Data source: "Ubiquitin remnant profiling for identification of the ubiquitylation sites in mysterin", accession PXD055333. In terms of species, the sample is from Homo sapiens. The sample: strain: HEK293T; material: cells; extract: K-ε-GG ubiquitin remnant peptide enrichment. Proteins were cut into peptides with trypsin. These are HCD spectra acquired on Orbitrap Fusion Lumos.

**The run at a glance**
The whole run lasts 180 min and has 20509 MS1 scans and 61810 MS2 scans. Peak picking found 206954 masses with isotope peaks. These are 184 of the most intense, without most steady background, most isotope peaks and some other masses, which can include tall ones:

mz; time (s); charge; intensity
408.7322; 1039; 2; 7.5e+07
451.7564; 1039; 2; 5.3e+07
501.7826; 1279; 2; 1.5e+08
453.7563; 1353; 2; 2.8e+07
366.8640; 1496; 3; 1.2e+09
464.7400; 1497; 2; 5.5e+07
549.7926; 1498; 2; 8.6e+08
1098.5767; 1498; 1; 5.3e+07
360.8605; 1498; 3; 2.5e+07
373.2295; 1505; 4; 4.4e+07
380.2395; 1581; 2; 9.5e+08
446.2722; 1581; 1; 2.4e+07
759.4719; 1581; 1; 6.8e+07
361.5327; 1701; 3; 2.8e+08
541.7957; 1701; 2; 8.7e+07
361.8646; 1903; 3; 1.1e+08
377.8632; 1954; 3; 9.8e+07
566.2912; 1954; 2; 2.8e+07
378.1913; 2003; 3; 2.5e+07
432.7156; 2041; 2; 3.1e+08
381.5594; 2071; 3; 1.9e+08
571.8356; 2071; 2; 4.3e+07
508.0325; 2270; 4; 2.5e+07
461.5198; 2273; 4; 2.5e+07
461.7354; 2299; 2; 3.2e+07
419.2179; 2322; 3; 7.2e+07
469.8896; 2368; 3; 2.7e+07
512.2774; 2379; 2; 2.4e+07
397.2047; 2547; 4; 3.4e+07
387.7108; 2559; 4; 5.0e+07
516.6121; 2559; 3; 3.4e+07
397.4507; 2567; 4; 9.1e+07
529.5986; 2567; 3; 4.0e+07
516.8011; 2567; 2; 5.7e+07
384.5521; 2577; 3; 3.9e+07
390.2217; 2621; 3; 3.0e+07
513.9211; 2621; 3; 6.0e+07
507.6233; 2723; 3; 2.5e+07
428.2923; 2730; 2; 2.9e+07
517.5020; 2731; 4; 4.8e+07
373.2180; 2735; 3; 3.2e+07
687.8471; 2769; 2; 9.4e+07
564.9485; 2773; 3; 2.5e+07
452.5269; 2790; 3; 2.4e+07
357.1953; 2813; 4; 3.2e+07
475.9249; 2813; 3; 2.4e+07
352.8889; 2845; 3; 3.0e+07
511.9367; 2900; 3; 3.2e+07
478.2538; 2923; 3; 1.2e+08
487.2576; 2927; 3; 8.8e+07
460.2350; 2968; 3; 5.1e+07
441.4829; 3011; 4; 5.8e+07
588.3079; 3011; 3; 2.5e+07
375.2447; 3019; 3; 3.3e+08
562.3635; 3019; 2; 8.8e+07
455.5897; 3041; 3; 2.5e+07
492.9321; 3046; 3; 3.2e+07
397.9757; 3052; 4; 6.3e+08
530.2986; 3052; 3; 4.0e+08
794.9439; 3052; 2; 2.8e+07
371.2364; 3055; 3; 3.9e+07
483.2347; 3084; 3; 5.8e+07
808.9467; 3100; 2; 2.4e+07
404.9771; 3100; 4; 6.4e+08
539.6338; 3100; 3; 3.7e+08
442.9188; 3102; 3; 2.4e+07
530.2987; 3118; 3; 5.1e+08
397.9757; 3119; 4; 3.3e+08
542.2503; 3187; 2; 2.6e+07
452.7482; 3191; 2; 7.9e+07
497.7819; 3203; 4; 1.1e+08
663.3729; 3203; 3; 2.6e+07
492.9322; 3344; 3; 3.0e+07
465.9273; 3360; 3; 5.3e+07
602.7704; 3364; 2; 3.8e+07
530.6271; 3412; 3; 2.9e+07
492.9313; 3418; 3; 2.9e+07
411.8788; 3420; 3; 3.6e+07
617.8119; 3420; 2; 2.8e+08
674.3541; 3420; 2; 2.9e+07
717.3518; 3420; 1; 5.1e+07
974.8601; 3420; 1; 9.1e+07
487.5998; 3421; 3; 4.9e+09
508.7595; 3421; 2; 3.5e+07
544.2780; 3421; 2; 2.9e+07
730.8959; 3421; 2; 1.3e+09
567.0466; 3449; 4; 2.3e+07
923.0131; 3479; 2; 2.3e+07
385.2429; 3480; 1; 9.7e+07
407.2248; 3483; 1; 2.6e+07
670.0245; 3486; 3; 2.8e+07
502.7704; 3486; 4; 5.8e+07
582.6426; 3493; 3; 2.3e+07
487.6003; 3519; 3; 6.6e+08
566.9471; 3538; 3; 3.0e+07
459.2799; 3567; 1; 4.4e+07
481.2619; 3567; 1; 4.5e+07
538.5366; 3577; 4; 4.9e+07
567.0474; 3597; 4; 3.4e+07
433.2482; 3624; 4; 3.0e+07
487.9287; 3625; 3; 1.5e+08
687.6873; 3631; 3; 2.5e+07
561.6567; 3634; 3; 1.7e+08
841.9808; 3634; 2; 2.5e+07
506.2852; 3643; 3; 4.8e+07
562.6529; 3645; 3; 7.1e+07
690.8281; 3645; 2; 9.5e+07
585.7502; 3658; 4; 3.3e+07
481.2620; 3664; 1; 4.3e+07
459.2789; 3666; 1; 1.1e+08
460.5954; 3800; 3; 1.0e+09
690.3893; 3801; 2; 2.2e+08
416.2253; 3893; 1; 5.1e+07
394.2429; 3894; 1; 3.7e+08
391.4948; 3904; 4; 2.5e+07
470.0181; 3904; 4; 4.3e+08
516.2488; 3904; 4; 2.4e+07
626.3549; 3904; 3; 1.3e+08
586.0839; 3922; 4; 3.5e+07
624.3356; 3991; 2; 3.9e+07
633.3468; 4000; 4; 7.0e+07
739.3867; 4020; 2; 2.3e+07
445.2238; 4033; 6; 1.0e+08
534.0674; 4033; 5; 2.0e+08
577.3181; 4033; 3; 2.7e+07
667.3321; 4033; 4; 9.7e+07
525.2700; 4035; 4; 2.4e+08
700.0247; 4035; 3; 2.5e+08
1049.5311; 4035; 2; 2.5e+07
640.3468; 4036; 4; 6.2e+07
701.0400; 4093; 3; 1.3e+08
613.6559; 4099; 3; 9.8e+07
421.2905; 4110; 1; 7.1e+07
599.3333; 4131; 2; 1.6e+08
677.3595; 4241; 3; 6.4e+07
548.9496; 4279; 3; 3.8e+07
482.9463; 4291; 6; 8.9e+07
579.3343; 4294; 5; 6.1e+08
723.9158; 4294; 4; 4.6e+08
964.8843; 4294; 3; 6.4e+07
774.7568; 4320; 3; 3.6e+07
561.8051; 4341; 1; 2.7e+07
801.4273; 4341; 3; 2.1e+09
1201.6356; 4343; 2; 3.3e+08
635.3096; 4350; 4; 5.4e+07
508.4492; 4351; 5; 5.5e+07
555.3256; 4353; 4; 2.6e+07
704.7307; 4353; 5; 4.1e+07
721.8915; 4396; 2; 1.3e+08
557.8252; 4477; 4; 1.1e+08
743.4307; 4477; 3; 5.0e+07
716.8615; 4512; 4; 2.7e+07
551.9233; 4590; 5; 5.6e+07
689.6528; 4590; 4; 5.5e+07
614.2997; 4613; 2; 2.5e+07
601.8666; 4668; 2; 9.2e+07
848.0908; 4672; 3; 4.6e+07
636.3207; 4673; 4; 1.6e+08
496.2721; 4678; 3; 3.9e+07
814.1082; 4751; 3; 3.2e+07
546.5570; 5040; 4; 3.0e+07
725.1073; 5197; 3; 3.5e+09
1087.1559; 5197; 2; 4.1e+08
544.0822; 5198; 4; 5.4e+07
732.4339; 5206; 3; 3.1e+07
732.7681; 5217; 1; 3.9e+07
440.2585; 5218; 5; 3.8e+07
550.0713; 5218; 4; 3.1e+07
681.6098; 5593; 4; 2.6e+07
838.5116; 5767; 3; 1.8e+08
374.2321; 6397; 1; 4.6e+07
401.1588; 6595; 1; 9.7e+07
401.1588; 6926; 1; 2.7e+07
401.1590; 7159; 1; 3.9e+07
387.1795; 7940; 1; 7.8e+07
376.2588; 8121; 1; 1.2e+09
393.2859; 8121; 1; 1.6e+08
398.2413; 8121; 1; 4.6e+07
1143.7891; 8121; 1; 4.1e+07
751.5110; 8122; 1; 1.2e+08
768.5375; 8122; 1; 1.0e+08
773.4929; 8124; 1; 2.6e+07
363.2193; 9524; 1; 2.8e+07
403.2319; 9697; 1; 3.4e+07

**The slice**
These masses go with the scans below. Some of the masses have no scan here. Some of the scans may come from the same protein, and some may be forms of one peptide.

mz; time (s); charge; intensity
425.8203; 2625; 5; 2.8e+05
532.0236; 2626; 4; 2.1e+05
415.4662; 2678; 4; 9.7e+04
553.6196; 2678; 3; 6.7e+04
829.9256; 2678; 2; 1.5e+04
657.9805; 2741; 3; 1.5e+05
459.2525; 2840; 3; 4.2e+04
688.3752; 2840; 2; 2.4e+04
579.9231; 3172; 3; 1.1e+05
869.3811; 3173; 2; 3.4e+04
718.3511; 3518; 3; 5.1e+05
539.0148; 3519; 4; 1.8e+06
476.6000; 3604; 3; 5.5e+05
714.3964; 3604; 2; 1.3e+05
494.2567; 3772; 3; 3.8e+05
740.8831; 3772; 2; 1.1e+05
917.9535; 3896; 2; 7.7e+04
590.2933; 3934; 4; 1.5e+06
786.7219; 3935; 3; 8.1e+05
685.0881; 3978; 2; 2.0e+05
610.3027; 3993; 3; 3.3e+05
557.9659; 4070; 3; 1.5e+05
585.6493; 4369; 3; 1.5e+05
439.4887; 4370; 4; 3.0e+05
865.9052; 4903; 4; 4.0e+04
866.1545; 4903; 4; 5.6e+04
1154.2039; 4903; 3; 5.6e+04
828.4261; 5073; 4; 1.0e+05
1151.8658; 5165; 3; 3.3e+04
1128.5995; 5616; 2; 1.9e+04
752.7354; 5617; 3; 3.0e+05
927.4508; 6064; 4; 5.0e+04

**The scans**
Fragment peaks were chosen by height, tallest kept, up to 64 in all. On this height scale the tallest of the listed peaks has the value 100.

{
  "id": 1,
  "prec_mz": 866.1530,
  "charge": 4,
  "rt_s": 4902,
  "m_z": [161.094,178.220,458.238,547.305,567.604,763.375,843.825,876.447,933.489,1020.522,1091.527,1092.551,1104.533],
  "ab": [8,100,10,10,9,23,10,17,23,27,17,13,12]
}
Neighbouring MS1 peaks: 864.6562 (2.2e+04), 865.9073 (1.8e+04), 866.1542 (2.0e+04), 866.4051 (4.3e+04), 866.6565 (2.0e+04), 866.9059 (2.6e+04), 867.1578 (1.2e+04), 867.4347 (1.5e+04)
Peak assignments: y9 1020.522; y6 763.375; y8 933.489; y4 547.305; y8-H2O²⁺ 458.238
Likeliest peptide: FEDVVNQSSPK[GG]NC[Carbamidomethyl]TVYC[Carbamidomethyl]GGIASGLTDQLMR picked at isotope +1
Assignment confidence: low, 50%

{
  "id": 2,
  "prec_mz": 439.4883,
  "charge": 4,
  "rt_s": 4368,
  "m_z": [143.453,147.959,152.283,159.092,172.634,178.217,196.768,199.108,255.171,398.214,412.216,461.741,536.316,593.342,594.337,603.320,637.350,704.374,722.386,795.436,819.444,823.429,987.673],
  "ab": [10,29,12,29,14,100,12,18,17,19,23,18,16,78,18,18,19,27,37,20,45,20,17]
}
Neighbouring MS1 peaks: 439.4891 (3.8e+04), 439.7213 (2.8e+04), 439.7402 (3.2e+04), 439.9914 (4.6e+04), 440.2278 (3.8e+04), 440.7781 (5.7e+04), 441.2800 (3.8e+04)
Peak assignments: y5 593.342; y7 819.444; y6 722.386; imm(W) 159.092; y6-H2O 704.374; b6²⁺ 412.216; b6 823.429; b5 637.350; y4 536.316
Likeliest peptide: K[GG]HGSLWLPEGFTLR
Assignment confidence: high, 90%

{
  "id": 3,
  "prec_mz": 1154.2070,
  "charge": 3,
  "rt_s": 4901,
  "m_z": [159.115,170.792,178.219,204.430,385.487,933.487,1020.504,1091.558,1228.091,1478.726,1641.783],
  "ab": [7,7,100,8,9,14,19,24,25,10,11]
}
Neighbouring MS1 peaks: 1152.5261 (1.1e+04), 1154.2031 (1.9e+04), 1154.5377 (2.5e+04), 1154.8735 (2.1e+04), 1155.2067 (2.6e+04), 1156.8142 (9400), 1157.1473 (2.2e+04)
Peak assignments: y21²⁺ 1228.091; y10 1091.558; y8 933.487; y15 1641.783; y14 1478.726
Likeliest peptide: FEDVVNQSSPK[GG]NC[Carbamidomethyl]TVYC[Carbamidomethyl]GGIASGLTDQLMR
Assignment confidence: low, 60%

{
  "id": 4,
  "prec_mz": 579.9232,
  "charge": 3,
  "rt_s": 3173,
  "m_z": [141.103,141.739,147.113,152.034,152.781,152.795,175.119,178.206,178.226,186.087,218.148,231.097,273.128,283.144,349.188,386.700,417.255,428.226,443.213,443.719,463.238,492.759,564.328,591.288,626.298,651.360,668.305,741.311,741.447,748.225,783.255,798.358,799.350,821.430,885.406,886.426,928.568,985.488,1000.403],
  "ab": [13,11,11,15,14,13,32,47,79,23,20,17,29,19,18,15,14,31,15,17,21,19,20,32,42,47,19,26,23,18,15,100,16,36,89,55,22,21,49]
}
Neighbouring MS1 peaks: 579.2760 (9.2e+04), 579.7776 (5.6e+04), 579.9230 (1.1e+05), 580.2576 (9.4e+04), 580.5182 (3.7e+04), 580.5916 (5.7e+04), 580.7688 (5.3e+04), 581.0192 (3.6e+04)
Peak assignments: y7 798.358; y9 1000.403; y5 626.298; b4 591.288; b3 428.226; y6 741.311; b2 186.087; y4 463.238; y2 218.148; int K[GG]YFD 668.305; y3 349.188; y1 147.113
Likeliest peptide: GQK[GG]YFDSGDYNMAK
Assignment confidence: very high, 99%

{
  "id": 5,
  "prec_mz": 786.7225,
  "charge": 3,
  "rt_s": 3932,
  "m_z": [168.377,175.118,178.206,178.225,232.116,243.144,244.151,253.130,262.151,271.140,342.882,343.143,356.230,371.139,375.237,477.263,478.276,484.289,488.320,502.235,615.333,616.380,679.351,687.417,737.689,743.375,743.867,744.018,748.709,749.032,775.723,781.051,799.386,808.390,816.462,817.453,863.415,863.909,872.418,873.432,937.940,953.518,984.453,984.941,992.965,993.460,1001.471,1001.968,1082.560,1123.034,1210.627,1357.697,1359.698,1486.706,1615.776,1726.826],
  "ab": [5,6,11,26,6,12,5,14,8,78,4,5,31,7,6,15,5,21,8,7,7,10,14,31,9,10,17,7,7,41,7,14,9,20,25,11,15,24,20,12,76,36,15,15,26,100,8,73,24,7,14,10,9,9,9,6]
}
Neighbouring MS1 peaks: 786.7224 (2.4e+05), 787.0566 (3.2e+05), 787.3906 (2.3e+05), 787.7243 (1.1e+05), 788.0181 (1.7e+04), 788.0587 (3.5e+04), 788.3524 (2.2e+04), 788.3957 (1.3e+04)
Peak assignments: y16-NH3²⁺ 993.460; y15²⁺ 937.940; y16²⁺ 1001.968; y17³⁺ 749.032; y8 953.518; b2 356.230; y6 687.417; y16-H2O²⁺ 992.965; y7 816.462; y14-NH3²⁺ 863.909; y9 1082.560; b3 484.289; y13²⁺ 808.390; b6 872.418; y12²⁺ 743.867; y8²⁺ 477.263; y14-H2O²⁺ 863.415; b7-NH3 984.453; precursor-NH3³⁺ 781.051; y11²⁺ 679.351; y10 1210.627; y5 616.380; y11 1357.697; y13 1615.776; y13-H2O²⁺ 799.386; y4 488.320; y2 262.151; b7 1001.471; b4 615.333; y17²⁺ 1123.034; y14-NH3 1726.826; y3 375.237; y1 175.118
Likeliest peptide: LK[GG]QMQEEFQEHEAQLLSR
Assignment confidence: very high, 99%

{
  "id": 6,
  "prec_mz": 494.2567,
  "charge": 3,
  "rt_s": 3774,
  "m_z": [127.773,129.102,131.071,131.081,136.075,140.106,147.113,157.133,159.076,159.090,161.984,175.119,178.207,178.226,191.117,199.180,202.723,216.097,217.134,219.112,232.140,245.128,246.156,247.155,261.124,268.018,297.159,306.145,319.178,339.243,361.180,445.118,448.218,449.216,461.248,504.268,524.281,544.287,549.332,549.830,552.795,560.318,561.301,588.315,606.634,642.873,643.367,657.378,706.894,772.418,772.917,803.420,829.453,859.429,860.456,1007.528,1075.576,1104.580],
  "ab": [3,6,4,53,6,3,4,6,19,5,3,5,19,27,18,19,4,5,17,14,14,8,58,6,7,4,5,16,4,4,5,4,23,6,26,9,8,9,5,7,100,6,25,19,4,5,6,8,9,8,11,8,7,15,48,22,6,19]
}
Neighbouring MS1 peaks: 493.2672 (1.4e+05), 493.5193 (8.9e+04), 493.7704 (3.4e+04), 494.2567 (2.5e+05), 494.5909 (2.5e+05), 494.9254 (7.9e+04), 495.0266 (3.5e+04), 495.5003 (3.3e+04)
Peak assignments: y9²⁺ 552.795; y2 246.156; a2 131.081; y7 860.456; y5 561.301; y4 448.218; y8 1007.528; y9 1104.580; b2 159.076; y10²⁺ 588.315; int AF-CO 191.117; int PF-CO 217.134; b3 306.145; int AF 219.112; y9-NH3²⁺ 544.287; y8²⁺ 504.268; int PF 245.128; int FGK[GG]I 560.318; y4-NH3²⁺ 216.097; y1 175.119; y3 361.180
Likeliest peptide: SAFAPFGK[GG]ISDAR
Assignment confidence: very high, 99%

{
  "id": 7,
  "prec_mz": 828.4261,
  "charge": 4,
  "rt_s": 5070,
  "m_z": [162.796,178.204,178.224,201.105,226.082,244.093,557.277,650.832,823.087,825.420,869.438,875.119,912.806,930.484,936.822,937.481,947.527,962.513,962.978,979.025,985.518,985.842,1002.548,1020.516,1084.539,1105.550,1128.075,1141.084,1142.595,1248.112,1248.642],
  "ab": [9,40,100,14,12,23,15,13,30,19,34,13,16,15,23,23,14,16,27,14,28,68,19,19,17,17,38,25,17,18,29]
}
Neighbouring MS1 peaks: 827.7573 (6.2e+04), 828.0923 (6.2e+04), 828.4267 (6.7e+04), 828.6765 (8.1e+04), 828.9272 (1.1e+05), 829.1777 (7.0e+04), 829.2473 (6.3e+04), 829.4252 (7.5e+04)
Peak assignments: y24³⁺ 985.518; y18²⁺ 1141.084; b2 244.093; b23³⁺ 937.481; y20²⁺ 1248.112; b17²⁺ 1105.550; y10-NH3 1084.539; y22³⁺ 912.806; b5-H2O 557.277; y21³⁺ 875.119; b2-H2O 226.082
Likeliest peptide: ENIFAIQTLK[GG]DFQYIDRDGKDQGINVR
Assignment confidence: low, 60%
Other contenders: ENIFAIQTLKDFQYIDRDGK[GG]DQGINVR - very low, 30%
These differ only in where the modification sits.

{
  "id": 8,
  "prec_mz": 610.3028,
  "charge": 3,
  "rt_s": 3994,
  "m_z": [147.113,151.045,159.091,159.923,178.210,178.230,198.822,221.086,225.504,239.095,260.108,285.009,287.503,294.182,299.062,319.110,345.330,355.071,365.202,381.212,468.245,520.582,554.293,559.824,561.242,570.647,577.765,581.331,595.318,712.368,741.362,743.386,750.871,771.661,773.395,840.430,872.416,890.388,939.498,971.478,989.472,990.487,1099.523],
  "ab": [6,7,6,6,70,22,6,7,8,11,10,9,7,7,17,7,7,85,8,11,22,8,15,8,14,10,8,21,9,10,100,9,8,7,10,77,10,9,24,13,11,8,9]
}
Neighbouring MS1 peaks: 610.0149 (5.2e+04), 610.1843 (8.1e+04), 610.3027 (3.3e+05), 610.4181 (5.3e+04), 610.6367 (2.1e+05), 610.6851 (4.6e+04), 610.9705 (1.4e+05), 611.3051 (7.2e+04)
Peak assignments: y6 741.362; y7 840.430; y8 939.498; y4 468.245; y5 581.331; b4-H2O 554.293; int K[GG]SAC[Carbamidomethyl] 561.242; b8 989.472; y3 381.212; b6-H2O 712.368; int C[Carbamidomethyl]V 260.108; y9 1099.523; int SAC[Carbamidomethyl] 319.110; y2 294.182; y1 147.113
Likeliest peptide: ESLK[GG]SAC[Carbamidomethyl]VVC[Carbamidomethyl]LSSFK
Assignment confidence: very high, 99%

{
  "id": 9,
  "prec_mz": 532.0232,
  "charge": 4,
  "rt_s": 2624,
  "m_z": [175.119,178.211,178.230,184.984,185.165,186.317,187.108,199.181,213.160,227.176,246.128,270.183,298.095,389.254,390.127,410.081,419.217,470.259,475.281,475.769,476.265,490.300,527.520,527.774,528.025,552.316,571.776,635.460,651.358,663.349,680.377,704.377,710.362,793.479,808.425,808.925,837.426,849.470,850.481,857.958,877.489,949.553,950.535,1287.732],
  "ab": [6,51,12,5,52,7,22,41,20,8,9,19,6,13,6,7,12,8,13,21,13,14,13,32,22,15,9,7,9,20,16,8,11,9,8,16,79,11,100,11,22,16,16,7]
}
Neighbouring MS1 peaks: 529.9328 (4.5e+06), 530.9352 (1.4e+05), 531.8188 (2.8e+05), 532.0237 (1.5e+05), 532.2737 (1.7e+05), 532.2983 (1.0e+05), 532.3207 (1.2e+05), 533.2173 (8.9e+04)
Peak assignments: precursor-NH3⁴⁺ 527.774; precursor-NH3⁴⁺ 13C 528.025; y15³⁺ 663.349; y12²⁺ 13C 808.925; y4 490.300; y3 389.254; precursor-H2O⁴⁺ 527.520; y13²⁺ 857.958; b9²⁺ 571.776; y12²⁺ 808.425; y1 175.119; b2 298.095
Likeliest peptide: HC[Carbamidomethyl]LVTYRPDK[GG]NHTTIR
Assignment confidence: very high, 99%

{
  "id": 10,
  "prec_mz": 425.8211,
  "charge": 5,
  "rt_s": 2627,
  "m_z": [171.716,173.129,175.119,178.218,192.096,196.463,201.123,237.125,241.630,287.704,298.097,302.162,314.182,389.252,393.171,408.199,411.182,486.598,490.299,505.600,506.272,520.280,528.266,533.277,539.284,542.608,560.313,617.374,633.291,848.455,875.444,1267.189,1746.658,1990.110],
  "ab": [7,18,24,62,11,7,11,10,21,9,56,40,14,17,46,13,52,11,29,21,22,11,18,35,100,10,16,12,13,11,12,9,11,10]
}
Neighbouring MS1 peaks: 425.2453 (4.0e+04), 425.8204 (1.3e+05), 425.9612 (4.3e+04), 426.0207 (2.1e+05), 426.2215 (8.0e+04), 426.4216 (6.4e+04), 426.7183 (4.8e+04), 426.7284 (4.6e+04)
The same neutral mass as scan 9, in a different charge state and at about the same time. Recurring here: that scan's b2, y1, y3 and y4.
Peak assignments: y12³⁺ 539.284; b2 298.097; b3 411.182; b3-H2O 393.171; y4 490.299; y1 175.119; y11³⁺ 505.600; int VT-CO 173.129; y3 389.252; y5²⁺ 314.182; int VT 201.123
Likeliest peptide: HC[Carbamidomethyl]LVTYRPDK[GG]NHTTIR
Assignment confidence: very high, 99%

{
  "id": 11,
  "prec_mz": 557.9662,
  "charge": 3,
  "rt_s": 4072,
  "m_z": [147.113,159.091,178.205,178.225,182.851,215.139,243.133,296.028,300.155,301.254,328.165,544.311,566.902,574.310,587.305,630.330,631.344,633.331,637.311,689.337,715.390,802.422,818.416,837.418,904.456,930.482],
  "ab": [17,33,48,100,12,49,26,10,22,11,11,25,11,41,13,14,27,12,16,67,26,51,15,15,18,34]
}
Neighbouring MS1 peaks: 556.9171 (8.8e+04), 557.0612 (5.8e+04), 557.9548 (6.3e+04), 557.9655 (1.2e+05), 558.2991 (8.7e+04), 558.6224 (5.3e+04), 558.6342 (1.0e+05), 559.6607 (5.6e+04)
Peak assignments: y5 689.337; y6 802.422; a2 215.139; y4 574.310; y7 930.482; imm(W) 159.091; y11²⁺ 715.390; b2 243.133; b3 300.155; y9²⁺ 630.330
Likeliest peptide: LEGLSK[GG]QLDWNVR
Assignment confidence: very high, 99%

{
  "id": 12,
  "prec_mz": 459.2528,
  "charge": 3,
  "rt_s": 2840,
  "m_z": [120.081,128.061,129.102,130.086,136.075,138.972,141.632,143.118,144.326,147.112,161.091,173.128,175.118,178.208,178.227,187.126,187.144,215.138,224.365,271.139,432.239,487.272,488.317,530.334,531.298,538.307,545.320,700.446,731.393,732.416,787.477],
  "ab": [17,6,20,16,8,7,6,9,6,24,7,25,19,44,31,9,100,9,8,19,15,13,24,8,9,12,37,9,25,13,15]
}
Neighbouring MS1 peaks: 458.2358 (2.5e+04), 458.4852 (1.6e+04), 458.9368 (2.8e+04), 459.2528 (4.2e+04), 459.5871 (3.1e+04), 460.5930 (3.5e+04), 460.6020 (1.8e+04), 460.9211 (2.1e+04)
Peak assignments: y3²⁺ 187.144; y6 731.393; y4 488.317; y1 147.112; y1-H2O 129.102; y1-NH3 130.086; y7²⁺ 487.272; b2 215.138
Likeliest peptide: TISTK[GG]DQDLIK
Assignment confidence: very high, 99%

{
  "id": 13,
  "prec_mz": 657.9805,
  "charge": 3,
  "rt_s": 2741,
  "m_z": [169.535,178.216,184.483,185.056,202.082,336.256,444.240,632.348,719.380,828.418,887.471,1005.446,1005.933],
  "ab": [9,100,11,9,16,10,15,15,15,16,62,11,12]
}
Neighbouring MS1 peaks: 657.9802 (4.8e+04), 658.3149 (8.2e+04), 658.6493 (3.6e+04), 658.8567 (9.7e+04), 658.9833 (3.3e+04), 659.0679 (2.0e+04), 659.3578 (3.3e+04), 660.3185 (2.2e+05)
Peak assignments: y8 887.471; b2 202.082; y15²⁺ 828.418; y6 719.380; y8²⁺ 444.240; y5 632.348; b2-NH3 185.056
Likeliest peptide: NSDPWAASQQPASSAGK[GG]R
Assignment confidence: high, 90%

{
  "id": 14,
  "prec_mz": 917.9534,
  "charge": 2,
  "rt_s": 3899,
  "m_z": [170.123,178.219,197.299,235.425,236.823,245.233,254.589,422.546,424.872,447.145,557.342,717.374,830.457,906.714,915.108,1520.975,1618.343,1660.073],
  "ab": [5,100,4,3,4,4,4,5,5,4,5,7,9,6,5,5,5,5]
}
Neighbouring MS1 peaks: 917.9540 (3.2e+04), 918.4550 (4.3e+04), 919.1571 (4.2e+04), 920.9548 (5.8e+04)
Peak assignments: y6 830.457; y5 717.374; y4 557.342
Likeliest peptide: VNDFETADILC[Carbamidomethyl]PK[GG]AK
Assignment confidence: low, 50%
Other contenders: VNDFETADILC[Carbamidomethyl]PKAK[GG] - very low, 10%
These differ only in where the modification sits.

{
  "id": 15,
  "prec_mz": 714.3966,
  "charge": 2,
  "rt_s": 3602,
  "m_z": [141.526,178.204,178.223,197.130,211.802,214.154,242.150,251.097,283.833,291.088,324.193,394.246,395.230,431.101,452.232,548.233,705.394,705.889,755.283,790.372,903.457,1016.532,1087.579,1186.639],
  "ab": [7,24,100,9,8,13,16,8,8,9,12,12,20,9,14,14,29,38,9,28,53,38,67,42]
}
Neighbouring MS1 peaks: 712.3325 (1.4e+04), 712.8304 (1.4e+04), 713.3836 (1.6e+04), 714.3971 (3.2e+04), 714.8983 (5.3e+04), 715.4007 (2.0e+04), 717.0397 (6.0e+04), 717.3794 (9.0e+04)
Peak assignments: y8 1087.579; y6 903.457; y9 1186.639; y7 1016.532; precursor-NH3²⁺ 705.889; precursor-H2O²⁺ 705.394; y5 790.372; b4-NH3 395.230; b2 242.150; y4 548.233; y6²⁺ 452.232; a2 214.154; b4-H2O 394.246; b3-NH3 324.193
Likeliest peptide: QLVALLK[GG]DEER
Assignment confidence: very high, 99%

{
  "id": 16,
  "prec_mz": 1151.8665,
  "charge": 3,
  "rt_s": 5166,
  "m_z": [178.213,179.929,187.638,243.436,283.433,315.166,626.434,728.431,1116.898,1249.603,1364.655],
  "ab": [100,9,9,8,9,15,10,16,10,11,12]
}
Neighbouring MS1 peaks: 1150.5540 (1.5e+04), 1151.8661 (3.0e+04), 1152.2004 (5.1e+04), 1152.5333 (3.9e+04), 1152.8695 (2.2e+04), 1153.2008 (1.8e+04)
Peak assignments: y7 728.431; b3 315.166; y13 1364.655; y12 1249.603
Likeliest peptide: NSLVSENEMMNEK[GG]LDQLDGSFDDPNTVVAK
Assignment confidence: low, 60%

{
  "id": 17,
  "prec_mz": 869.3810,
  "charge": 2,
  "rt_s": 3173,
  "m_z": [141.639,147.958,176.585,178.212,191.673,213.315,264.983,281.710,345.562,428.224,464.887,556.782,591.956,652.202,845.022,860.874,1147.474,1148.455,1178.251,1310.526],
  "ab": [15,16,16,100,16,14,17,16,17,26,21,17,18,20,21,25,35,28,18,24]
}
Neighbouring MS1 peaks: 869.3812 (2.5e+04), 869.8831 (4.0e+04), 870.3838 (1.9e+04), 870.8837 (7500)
Peak assignments: y10 1147.474; b3 428.224; precursor-NH3²⁺ 860.874; y11 1310.526
Likeliest peptide: GQK[GG]YFDSGDYNMAK
Assignment confidence: low, 60%

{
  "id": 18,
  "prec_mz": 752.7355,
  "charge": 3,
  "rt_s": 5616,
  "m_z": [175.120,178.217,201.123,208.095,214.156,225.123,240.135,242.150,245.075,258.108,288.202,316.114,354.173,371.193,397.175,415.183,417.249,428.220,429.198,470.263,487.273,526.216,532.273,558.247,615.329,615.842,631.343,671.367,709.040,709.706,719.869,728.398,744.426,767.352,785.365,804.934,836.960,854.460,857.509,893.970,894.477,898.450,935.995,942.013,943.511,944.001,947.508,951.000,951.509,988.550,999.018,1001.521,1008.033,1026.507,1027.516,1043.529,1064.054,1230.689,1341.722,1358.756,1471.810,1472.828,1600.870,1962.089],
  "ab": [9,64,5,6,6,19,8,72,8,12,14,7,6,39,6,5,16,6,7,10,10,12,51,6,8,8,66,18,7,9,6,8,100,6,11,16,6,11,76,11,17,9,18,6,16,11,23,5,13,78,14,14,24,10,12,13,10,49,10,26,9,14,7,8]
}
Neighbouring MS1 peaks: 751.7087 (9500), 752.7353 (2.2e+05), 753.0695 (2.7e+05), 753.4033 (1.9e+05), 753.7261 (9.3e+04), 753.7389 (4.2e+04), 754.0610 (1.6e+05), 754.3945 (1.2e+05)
Peak assignments: y6 744.426; y8 988.550; y7 857.509; b2 242.150; y5 631.343; y4 532.273; y9 1230.689; b3 371.193; y10 1358.756; y16²⁺ 1008.033; b2-NH3 225.123; y10-NH3²⁺ 671.367; y14²⁺ 13C 894.477; y15²⁺ 943.511; y3 417.249; b13-NH3²⁺ 804.934; y16-H2O²⁺ 999.018; y2 288.202; int QE 258.108; b9 13C 1027.516; b14-NH3²⁺ 854.460; y14²⁺ 893.970; b7 785.365; b9 1026.507; int K[GG]ML 487.273; b4 470.263; y10-NH3 1341.722; y11 1471.810; b8 898.450; y1 175.120; y9²⁺ 615.842; int DE 245.075; int LQK[GG]M 615.329; int ADE 316.114; y12 1600.870; int ADEL 429.198; b7-H2O 767.352; a2 214.156; int EVAD 415.183
Likeliest peptide: IQEVADELQK[GG]MLLVDELR
Assignment confidence: very high, 99%

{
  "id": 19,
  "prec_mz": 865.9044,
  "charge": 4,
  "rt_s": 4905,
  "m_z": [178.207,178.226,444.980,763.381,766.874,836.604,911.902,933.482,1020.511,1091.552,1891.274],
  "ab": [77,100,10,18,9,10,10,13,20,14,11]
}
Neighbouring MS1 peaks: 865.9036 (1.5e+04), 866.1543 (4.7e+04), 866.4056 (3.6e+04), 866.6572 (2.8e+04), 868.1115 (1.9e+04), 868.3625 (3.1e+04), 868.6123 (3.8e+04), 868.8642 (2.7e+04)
Peak assignments: y9 1020.511; y6 763.381; y10 1091.552; y8 933.482
Likeliest peptide: FEDVVNQSSPK[GG]NC[Carbamidomethyl]TVYC[Carbamidomethyl]GGIASGLTDQLMR
Assignment confidence: low, 60%

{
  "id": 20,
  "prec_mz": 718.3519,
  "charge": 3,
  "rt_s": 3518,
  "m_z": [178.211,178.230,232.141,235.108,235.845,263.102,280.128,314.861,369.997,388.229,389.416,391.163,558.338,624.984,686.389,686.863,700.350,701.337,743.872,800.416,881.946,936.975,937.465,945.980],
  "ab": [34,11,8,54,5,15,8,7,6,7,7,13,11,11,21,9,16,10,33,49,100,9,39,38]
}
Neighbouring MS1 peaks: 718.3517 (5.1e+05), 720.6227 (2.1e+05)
Peak assignments: y14²⁺ 881.946; a2 235.108; y13²⁺ 800.416; y15-NH3²⁺ 937.465; y15²⁺ 945.980; y12²⁺ 743.872; y6 686.389; b2 263.102; b3 391.163; y5 558.338; y15-H2O²⁺ 936.975; y3 388.229
Likeliest peptide: DFQYIDRDGK[GG]DQGINVR
Assignment confidence: high, 90%

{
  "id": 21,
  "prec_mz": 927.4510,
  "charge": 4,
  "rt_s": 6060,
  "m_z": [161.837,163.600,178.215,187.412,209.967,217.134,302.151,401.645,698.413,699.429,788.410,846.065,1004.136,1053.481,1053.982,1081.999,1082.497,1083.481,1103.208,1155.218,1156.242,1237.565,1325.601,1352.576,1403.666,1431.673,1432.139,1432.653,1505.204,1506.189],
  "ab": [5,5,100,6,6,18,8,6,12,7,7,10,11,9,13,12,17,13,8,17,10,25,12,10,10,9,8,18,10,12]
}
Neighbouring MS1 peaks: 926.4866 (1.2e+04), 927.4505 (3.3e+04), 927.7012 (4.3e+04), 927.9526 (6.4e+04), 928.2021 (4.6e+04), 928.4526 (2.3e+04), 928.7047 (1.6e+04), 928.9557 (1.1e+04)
Peak assignments: -
Likeliest peptide: no peptide assigned

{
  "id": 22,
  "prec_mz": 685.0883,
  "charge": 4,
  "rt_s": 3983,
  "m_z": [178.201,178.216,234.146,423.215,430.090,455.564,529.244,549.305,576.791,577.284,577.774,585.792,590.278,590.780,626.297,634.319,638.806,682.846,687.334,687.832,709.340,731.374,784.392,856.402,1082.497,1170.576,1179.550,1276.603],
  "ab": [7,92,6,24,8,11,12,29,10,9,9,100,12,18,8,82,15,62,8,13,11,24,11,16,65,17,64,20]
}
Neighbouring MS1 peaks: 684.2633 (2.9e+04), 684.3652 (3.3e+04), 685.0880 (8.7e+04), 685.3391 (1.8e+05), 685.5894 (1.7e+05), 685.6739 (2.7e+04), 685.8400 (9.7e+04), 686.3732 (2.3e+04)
Peak assignments: b9²⁺ 585.792; b10²⁺ 634.319; y9 1082.497; y10 1179.550; b11²⁺ 682.846; y5 549.305; b10³⁺ 423.215; b12²⁺ 731.374; y11 1276.603; y10²⁺ 13C 590.780; b9 1170.576; y7 856.402; y11²⁺ 638.806; y12²⁺ 13C 687.832; y10²⁺ 590.278; b8²⁺ 529.244; y14²⁺ 784.392; b11³⁺ 455.564; y6 709.340; b9-H2O²⁺ 576.791; b9-NH3²⁺ 577.284; y12²⁺ 687.334; y2 234.146
Likeliest peptide: K[GG]QENKDEALPPPPPPEFC[Carbamidomethyl]PAFSK
Assignment confidence: moderate, 80%
Other contenders: KQENK[GG]DEALPPPPPPEFC[Carbamidomethyl]PAFSK - very low, 15%
These differ only in where the modification sits.

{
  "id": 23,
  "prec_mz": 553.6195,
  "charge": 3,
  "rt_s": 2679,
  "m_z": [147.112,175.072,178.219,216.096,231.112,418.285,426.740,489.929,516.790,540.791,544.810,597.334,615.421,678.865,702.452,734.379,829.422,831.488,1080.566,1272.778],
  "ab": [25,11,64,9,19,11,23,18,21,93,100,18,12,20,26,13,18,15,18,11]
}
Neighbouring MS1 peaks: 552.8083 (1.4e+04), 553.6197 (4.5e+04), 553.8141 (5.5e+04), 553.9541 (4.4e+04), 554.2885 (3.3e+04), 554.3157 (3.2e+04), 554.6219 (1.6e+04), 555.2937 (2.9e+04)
Peak assignments: y8²⁺ 540.791; y6²⁺ 426.740; y10²⁺ 678.865; y8 1080.566; y9²⁺ 597.334; y11-NH3²⁺ 734.379; b2 175.072
Likeliest peptide: SSQYIPMHGK[GG]QIR
Assignment confidence: high, 90%

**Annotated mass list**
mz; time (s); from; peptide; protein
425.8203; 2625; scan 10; HC[Carbamidomethyl]LVTYRPDK[GG]NHTTIR; RFWD3
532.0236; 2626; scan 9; HC[Carbamidomethyl]LVTYRPDK[GG]NHTTIR; RFWD3
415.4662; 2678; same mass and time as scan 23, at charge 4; SSQYIPMHGK[GG]QIR; RFWD3
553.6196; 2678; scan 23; SSQYIPMHGK[GG]QIR; RFWD3
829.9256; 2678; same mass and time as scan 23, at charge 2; SSQYIPMHGK[GG]QIR; RFWD3
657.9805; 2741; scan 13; NSDPWAASQQPASSAGK[GG]R; EPN2
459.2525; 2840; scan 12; TISTK[GG]DQDLIK; UBR1
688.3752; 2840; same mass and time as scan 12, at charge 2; TISTK[GG]DQDLIK; UBR1
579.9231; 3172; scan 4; GQK[GG]YFDSGDYNMAK; ENSA (or a close relative)
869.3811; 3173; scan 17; GQK[GG]YFDSGDYNMAK (uncertain); ENSA (or a close relative), if the peptide is right
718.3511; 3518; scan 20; DFQYIDRDGK[GG]DQGINVR; EPN2
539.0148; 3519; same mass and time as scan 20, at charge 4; DFQYIDRDGK[GG]DQGINVR; EPN2
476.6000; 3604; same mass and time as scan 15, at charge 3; QLVALLK[GG]DEER; EPN2
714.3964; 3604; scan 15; QLVALLK[GG]DEER; EPN2
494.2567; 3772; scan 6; SAFAPFGK[GG]ISDAR; TIAL1
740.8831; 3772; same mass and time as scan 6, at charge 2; SAFAPFGK[GG]ISDAR; TIAL1
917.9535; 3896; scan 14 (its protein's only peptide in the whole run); VNDFETADILC[Carbamidomethyl]PK[GG]AK (uncertain); NUF2, if the peptide is right (rests on one peptide)
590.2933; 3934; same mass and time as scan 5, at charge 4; LK[GG]QMQEEFQEHEAQLLSR; MUL1
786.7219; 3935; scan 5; LK[GG]QMQEEFQEHEAQLLSR; MUL1
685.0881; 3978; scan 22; K[GG]QENKDEALPPPPPPEFC[Carbamidomethyl]PAFSK (site uncertain); UBR1
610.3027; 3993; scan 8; ESLK[GG]SAC[Carbamidomethyl]VVC[Carbamidomethyl]LSSFK; MUL1
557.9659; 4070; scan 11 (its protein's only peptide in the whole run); LEGLSK[GG]QLDWNVR; CERS5 (rests on one peptide)
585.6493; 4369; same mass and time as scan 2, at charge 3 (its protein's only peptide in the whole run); K[GG]HGSLWLPEGFTLR; NOTCH2 (rests on one peptide)
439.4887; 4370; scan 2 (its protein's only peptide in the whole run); K[GG]HGSLWLPEGFTLR; NOTCH2 (rests on one peptide)
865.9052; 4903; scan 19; FEDVVNQSSPK[GG]NC[Carbamidomethyl]TVYC[Carbamidomethyl]GGIASGLTDQLMR (uncertain); TIAL1, if the peptide is right
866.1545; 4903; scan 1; FEDVVNQSSPK[GG]NC[Carbamidomethyl]TVYC[Carbamidomethyl]GGIASGLTDQLMR picked at isotope +1 (uncertain); TIAL1, if the peptide is right
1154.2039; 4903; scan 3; FEDVVNQSSPK[GG]NC[Carbamidomethyl]TVYC[Carbamidomethyl]GGIASGLTDQLMR (uncertain); TIAL1, if the peptide is right
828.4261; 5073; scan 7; ENIFAIQTLK[GG]DFQYIDRDGKDQGINVR (site uncertain); EPN2
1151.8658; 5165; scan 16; NSLVSENEMMNEK[GG]LDQLDGSFDDPNTVVAK (uncertain); HOOK1, if the peptide is right
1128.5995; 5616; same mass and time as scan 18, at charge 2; IQEVADELQK[GG]MLLVDELR; ARF4
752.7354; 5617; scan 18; IQEVADELQK[GG]MLLVDELR; ARF4
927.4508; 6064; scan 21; unknown; -

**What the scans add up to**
- Scans 5 and 8: 2 peptides of Mitochondrial ubiquitin ligase activator of NFKB 1 (MUL1, Q969V5). These scans cover residues 272-289 and 296-310 of its 352 residues.
- Scans 7, 13, 15 and 20: 4 peptides of Epsin-2 (EPN2, O95208). These scans cover residues 98-124, 129-139 and 407-424 of its 641 residues.
- Scans 9, 10 and 23: 2 peptides of E3 ubiquitin-protein ligase RFWD3 (RFWD3, Q6PCD5). These scans cover residues 489-501 and 649-664 of its 774 residues.
- Scans 12 and 22: 2 peptides of E3 ubiquitin-protein ligase UBR1 (UBR1, Q8IWV7). These scans cover residues 724-734 and 855-877 of its 1749 residues.